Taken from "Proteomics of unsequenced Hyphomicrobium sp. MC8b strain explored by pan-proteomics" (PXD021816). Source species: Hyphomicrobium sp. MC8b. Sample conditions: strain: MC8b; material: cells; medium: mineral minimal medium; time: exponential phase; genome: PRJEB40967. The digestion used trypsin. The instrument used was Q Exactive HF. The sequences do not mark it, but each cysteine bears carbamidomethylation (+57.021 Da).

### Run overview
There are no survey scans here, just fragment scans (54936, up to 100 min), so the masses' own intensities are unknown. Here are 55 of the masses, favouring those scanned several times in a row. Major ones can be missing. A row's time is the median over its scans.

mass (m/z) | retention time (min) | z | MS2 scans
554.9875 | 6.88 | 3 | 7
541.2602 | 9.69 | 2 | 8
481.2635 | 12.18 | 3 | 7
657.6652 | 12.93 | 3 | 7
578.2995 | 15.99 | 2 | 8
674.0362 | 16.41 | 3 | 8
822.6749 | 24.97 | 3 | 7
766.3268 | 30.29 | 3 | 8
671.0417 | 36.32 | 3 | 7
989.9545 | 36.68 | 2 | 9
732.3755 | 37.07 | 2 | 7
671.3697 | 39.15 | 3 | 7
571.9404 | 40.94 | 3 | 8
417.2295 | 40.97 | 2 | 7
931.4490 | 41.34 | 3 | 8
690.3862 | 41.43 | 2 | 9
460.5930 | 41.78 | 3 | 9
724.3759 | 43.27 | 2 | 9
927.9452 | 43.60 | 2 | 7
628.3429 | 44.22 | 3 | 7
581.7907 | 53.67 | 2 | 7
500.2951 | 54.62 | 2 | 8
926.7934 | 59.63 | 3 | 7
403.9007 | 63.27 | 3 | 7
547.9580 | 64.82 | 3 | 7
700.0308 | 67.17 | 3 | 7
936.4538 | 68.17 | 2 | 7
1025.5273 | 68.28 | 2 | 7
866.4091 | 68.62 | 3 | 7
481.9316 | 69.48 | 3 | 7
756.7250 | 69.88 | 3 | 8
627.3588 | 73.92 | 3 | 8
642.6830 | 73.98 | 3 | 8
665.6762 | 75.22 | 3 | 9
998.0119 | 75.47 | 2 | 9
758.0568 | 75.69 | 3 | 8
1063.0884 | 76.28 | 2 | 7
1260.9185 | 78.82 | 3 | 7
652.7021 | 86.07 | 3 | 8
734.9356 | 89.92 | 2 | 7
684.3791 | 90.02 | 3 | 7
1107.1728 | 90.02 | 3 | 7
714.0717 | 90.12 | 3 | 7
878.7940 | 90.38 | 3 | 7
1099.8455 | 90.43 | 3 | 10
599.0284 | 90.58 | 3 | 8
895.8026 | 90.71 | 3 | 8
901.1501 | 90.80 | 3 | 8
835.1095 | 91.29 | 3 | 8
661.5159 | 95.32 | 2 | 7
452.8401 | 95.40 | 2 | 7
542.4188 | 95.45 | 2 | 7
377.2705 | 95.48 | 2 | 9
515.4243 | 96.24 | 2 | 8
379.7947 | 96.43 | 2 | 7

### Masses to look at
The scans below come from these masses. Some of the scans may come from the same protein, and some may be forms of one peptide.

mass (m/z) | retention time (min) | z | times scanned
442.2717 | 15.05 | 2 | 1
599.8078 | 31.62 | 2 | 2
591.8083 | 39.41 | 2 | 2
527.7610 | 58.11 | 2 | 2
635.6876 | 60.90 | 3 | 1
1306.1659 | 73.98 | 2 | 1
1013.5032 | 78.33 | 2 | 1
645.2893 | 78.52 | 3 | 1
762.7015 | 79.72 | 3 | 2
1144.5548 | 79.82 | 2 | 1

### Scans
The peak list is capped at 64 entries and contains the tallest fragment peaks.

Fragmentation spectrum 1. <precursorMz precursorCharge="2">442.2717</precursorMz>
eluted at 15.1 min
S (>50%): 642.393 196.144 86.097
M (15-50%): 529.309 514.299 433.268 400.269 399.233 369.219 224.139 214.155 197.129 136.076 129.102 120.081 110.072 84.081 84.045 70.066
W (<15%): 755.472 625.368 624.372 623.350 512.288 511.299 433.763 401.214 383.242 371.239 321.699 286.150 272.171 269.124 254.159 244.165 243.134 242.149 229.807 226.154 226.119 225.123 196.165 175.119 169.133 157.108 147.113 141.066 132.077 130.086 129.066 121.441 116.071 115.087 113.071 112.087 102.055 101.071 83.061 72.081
Potential peptides:
* QLLERPK | 0.99
Ions assigned: 147.113 is y1, 244.165 is y2, 400.269 is y3, 529.309 is y4, 642.393 is y5, 321.699 is y5^2, 755.472 is y6, 242.149 is b2, 369.219 is b6^2, 129.102 is y1-H2O, 130.086 is y1-NH3, 226.154 is y2-H2O, 383.242 is y3-NH3, 511.299 is y4-H2O, 625.368 is y5-NH3, 224.139 is b2-H2O, 225.123 is b2-NH3, 623.350 is b5-NH3, 101.071 is a1, 214.155 is a2, 433.268 is parent-H2O^2, 243.134 is internal LE, 254.159 is internal RP, 286.150 is internal ER, 399.233 is internal LER, 70.066 is imm(P), 84.045 is imm(E-H2O), 84.081 is imm(K-NH3), 86.097 is imm(L/I), 102.055 is imm(E), 112.087 is imm(R-NH3)

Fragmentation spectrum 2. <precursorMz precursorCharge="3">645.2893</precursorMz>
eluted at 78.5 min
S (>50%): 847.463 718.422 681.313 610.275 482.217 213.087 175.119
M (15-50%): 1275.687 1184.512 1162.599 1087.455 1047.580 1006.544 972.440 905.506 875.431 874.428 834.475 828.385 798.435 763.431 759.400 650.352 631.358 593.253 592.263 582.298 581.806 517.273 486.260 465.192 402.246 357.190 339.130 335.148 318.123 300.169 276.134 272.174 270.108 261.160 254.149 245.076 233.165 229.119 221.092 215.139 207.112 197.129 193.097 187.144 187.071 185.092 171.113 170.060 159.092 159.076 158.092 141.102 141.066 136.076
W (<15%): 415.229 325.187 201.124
Potential peptides:
* IWGYETPDGSFAQFCR | 0.99
Ions assigned: 175.119 is y1, 335.148 is y2, 482.217 is y3, 610.275 is y4, 681.313 is y5, 828.385 is y6, 972.440 is y8, 1087.455 is y9, 1184.512 is y10, 300.169 is b2, 357.190 is b3, 158.092 is y1-NH3, 318.123 is y2-NH3, 465.192 is y3-NH3, 592.263 is y4-H2O, 593.253 is y4-NH3, 272.174 is a2, 270.108 is internal PDG, 136.076 is imm(Y), 159.092 is imm(W)

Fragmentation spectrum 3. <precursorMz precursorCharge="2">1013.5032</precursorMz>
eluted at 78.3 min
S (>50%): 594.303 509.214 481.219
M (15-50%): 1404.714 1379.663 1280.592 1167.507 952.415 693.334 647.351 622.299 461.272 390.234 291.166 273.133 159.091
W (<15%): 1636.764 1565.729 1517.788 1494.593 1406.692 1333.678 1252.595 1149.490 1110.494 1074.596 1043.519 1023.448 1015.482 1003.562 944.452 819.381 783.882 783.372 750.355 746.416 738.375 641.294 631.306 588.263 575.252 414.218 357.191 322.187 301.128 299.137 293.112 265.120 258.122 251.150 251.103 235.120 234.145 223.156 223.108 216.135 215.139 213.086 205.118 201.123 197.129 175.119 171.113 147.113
Potential peptides:
* [-17.0265]-QPYHIAGSDASGIVWAVGSK | 0.99
Ions assigned: 147.113 is y1, 234.145 is y2, 291.166 is y3, 390.234 is y4, 461.272 is y5, 647.351 is y6, 746.416 is y7, 1003.562 is y10, 1074.596 is y11, 1333.678 is y14, 1404.714 is y15, 1517.788 is y16, 509.214 is b4, 622.299 is b5, 693.334 is b6, 750.355 is b7, 952.415 is b9, 1023.448 is b10, 1110.494 is b11, 1167.507 is b12, 1280.592 is b13, 1379.663 is b14, 1565.729 is b15, 783.372 is b15^2, 1636.764 is b16, 216.135 is y2-H2O, 819.381 is b8-H2O, 1149.490 is b12-H2O, 575.252 is b12-H2O^2, 481.219 is a4, 594.303 is a5, 1252.595 is a13, 171.113 is internal GI, 223.156 is internal HI-CO, 251.150 is internal HI, 258.122 is internal WA, 273.133 is internal YH-CO, 301.128 is internal YH, 322.187 is internal HIA, 357.191 is internal VWA, 159.091 is imm(W)

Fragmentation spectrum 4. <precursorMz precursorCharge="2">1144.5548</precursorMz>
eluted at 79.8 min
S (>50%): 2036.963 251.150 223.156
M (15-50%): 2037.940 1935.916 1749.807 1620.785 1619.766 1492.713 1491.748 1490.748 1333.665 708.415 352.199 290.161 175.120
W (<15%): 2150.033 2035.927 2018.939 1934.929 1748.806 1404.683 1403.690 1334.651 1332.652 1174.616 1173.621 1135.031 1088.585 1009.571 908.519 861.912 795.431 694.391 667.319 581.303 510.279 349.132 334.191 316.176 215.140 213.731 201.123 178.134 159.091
Potential peptides:
* HLTWEESACYTLTLATAYR as its M+2 isotope | 0.99
Ions assigned: 175.120 is y1, 581.303 is y5, 694.391 is y6, 795.431 is y7, 908.519 is y8, 1009.571 is y9, 1332.652 is y11, 1403.690 is y12, 1490.748 is y13, 1619.766 is y14, 1748.806 is y15, 1934.929 is y16, 2035.927 is y17, 251.150 is b2, 352.199 is b3, 667.319 is b5, 2018.939 is y17-NH3, 334.191 is b3-H2O, 223.156 is a2, 1135.031 is parent-NH3^2, 215.140 is internal LT, 159.091 is imm(W), 1333.665 is y11+i, 1404.683 is y12+i, 1491.748 is y13+i, 1749.807 is y15+i

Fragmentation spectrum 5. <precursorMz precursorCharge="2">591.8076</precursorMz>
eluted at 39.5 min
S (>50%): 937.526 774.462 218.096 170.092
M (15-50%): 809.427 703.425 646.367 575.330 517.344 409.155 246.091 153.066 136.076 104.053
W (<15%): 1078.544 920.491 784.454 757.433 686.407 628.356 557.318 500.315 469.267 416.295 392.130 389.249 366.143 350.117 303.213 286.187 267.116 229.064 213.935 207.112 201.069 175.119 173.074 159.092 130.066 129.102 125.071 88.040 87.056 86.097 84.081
Potential peptides:
* NMYAWTIRK | 0.99
Ions assigned: 303.213 is y2, 416.295 is y3, 517.344 is y4, 703.425 is y5, 774.462 is y6, 937.526 is y7, 469.267 is y7^2, 246.091 is b2, 409.155 is b3, 129.102 is y1-H2O, 286.187 is y2-NH3, 500.315 is y4-NH3, 757.433 is y6-NH3, 920.491 is y7-NH3, 229.064 is b2-NH3, 392.130 is b3-NH3, 87.056 is a1, 218.096 is a2, 557.318 is internal WTIR, 84.081 is imm(K-NH3), 86.097 is imm(L/I), 104.053 is imm(M), 136.076 is imm(Y), 159.092 is imm(W)

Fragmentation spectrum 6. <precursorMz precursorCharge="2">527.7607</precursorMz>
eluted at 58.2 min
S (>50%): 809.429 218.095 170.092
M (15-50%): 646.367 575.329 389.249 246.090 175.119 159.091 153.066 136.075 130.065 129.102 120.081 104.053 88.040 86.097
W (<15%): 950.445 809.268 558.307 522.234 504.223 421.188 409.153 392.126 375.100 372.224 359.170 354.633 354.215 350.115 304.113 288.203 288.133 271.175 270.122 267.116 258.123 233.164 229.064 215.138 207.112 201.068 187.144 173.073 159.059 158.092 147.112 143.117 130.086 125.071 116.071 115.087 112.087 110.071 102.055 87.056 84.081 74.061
Compared with scan 5, this peptide measures about 128.09 Da lighter. Shared peaks include that scan's b2 and b3. Moved by the same mass: scan 5's y2 to 175.119 (y1 here), y3 to 288.203 (y2 here), y4 to 389.249 (y3 here), y5 to 575.329 (y4 here), y6 to 646.367 (y5 here).
Potential peptides:
* NMYAWTIR | 0.99
Ions assigned: 175.119 is y1, 288.203 is y2, 389.249 is y3, 575.329 is y4, 646.367 is y5, 809.429 is y6, 246.090 is b2, 409.153 is b3, 158.092 is y1-NH3, 271.175 is y2-NH3, 372.224 is y3-NH3, 558.307 is y4-NH3, 229.064 is b2-NH3, 392.126 is b3-NH3, 87.056 is a1, 218.095 is a2, 187.144 is internal TI-CO, 215.138 is internal TI, 258.123 is internal AW, 270.122 is internal WT-H2O, 288.133 is internal WT, 359.170 is internal AWT, 421.188 is internal YAW, 522.234 is internal YAWT, 74.061 is imm(T), 86.097 is imm(L/I), 104.053 is imm(M), 112.087 is imm(R-NH3), 136.075 is imm(Y), 159.091 is imm(W)

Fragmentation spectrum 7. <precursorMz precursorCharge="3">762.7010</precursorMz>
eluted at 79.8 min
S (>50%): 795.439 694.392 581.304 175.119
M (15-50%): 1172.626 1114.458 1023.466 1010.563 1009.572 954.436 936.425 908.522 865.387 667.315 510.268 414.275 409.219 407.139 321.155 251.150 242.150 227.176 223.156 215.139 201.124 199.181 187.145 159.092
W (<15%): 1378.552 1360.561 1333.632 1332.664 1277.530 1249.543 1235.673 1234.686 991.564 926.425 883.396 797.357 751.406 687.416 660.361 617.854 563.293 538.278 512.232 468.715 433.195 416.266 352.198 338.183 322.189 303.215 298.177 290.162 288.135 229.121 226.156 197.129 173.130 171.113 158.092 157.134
Potential peptides:
* HLTWEESACYTLTLATAYR | 0.99
Ions assigned: 175.119 is y1, 338.183 is y2, 409.219 is y3, 510.268 is y4, 581.304 is y5, 694.392 is y6, 795.439 is y7, 908.522 is y8, 1009.572 is y9, 1172.626 is y10, 1332.664 is y11, 251.150 is b2, 352.198 is b3, 538.278 is b4, 667.315 is b5, 883.396 is b7, 954.436 is b8, 1114.458 is b9, 1277.530 is b10, 158.092 is y1-NH3, 321.155 is y2-NH3, 563.293 is y5-H2O, 991.564 is y9-H2O, 865.387 is b7-H2O, 433.195 is b7-H2O^2, 936.425 is b8-H2O, 468.715 is b8-H2O^2, 1360.561 is b11-H2O, 223.156 is a2, 187.145 is internal LT-CO, 197.129 is internal LT-H2O, 215.139 is internal LT, 288.135 is internal TW, 159.092 is imm(W)

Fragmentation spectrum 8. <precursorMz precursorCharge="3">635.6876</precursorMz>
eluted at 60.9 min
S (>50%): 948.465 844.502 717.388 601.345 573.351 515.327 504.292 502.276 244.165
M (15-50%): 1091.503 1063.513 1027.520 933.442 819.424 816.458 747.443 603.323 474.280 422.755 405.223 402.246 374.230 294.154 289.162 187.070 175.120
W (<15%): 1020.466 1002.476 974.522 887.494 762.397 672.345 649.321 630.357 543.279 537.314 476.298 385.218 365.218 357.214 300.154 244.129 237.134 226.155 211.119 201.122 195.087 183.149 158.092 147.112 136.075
Potential peptides:
* KDLYEIGEIPPLGHVPK | 0.99
Ions assigned: 147.112 is y1, 244.165 is y2, 537.314 is y5, 747.443 is y7, 374.230 is y7^2, 844.502 is y8, 422.755 is y8^2, 244.129 is b2, 357.214 is b3, 649.321 is b5, 762.397 is b6, 819.424 is b7, 948.465 is b8, 226.155 is y2-H2O, 294.154 is internal GHV, 300.154 is internal EIG, 365.218 is internal PPLG, 405.223 is internal PLGH, 502.276 is internal PPLGH, 504.292 is internal PLGHV, 601.345 is internal PPLGHV, 136.075 is imm(Y)

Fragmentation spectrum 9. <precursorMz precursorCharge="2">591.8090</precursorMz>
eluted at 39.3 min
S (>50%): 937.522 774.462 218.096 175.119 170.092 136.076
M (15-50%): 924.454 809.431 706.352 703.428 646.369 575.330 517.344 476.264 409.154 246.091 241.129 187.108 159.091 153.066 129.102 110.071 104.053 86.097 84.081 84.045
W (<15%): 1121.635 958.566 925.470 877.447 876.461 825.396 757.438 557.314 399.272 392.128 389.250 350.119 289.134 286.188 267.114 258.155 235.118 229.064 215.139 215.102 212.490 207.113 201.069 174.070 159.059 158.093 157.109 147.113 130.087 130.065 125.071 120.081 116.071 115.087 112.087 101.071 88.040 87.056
The same precursor as scan 5 and at about the same time. Shared peaks include scan 5's b2, b3, y4, y5, y6 and y7.
Potential peptides:
* NMYAWTIRK | 0.99
Ions assigned: 147.113 is y1, 517.344 is y4, 703.428 is y5, 774.462 is y6, 937.522 is y7, 246.091 is b2, 409.154 is b3, 129.102 is y1-H2O, 130.087 is y1-NH3, 286.188 is y2-NH3, 399.272 is y3-NH3, 757.438 is y6-NH3, 229.064 is b2-NH3, 392.128 is b3-NH3, 87.056 is a1, 218.096 is a2, 215.139 is internal TI, 84.081 is imm(K-NH3), 86.097 is imm(L/I), 104.053 is imm(M), 112.087 is imm(R-NH3), 136.076 is imm(Y), 159.091 is imm(W)

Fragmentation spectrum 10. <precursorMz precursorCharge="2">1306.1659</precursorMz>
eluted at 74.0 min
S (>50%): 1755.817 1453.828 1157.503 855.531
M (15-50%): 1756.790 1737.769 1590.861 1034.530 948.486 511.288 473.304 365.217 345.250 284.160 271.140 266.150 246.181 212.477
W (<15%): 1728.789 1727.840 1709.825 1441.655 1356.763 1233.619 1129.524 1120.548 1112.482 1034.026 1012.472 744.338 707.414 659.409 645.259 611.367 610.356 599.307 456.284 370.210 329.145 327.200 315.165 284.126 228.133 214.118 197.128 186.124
Potential peptides:
* GVNVDCVFEHPGETTIPVSVQVVK as its M+1 isotope | 0.99
Ions assigned: 246.181 is y2, 345.250 is y3, 473.304 is y4, 659.409 is y6, 855.531 is y8, 1356.763 is y13, 1453.828 is y14, 1590.861 is y15, 271.140 is b3, 370.210 is b4, 645.259 is b6, 744.338 is b7, 1157.503 is b10, 1755.817 is b16, 456.284 is y4-NH3, 1737.769 is b16-H2O, 186.124 is internal VN-CO, 197.128 is internal PV, 214.118 is internal VN, 228.133 is internal VQ, 266.150 is internal PVS-H2O, 284.126 is internal PGE, 284.160 is internal PVS, 315.165 is internal SVQ, 327.200 is internal VQV, 329.145 is internal NVD, 511.288 is internal PVSVQ, 599.307 is internal PGETTI, 610.356 is internal PVSVQV

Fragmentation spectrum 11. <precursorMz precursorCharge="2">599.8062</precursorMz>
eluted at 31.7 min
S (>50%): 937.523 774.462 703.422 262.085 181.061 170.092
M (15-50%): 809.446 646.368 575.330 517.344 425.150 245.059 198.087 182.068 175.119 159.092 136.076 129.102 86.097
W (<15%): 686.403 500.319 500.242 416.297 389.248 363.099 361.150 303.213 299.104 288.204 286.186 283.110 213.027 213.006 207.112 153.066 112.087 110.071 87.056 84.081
Against scan 9, the neutral mass is about 15.99 Da heavier. Recurring here: that scan's y4, y5, y6 and y7. Moved by the same mass: scan 9's b2 to 262.085, b3 to 425.150.
Potential peptides:
* NM[+15.9949]YAWTIRK | 0.99
Ions assigned: 303.213 is y2, 416.297 is y3, 517.344 is y4, 703.422 is y5, 774.462 is y6, 937.523 is y7, 262.085 is b2, 425.150 is b3, 129.102 is y1-H2O, 286.186 is y2-NH3, 500.319 is y4-NH3, 686.403 is y5-NH3, 198.087 is b2-CH4SO, 245.059 is b2-NH3, 361.150 is b3-CH4SO, 87.056 is a1, 84.081 is imm(K-NH3), 86.097 is imm(L/I), 112.087 is imm(R-NH3), 136.076 is imm(Y), 159.092 is imm(W)

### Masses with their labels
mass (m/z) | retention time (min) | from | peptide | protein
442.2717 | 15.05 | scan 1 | QLLERPK | Crotonyl-CoA carboxylase/reductase (A0A1I7MTN1)
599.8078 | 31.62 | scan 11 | NM[+15.9949]YAWTIRK | Crotonyl-CoA carboxylase/reductase (A0A1I7MTN1)
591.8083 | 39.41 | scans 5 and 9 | NMYAWTIRK | Crotonyl-CoA carboxylase/reductase (A0A1I7MTN1)
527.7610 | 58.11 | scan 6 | NMYAWTIR | Crotonyl-CoA carboxylase/reductase (A0A1I7MTN1)
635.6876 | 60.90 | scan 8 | KDLYEIGEIPPLGHVPK | Crotonyl-CoA carboxylase/reductase (A0A1I7MTN1)
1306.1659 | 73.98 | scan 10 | GVNVDCVFEHPGETTIPVSVQVVK as its M+1 isotope | Crotonyl-CoA carboxylase/reductase (A0A1I7MTN1)
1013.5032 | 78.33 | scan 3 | [-17.0265]-QPYHIAGSDASGIVWAVGSK | Crotonyl-CoA carboxylase/reductase (A0A1I7MTN1)
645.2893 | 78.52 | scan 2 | IWGYETPDGSFAQFCR | Crotonyl-CoA carboxylase/reductase (A0A1I7MTN1)
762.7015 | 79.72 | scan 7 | HLTWEESACYTLTLATAYR | Crotonyl-CoA carboxylase/reductase (A0A1I7MTN1)
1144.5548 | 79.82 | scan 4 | HLTWEESACYTLTLATAYR as its M+2 isotope | Crotonyl-CoA carboxylase/reductase (A0A1I7MTN1)

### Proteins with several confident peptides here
- Scans 1, 2, 3, 4, 5, 6, 7, 8, 9, 10 and 11: 8 peptides of Crotonyl-CoA carboxylase/reductase (SAMN04488557_0099, A0A1I7MTN1, Hyphomicrobium facile). These scans cover residues 23-48, 103-122, 159-174, 179-204 and 306-329 of its 437 residues.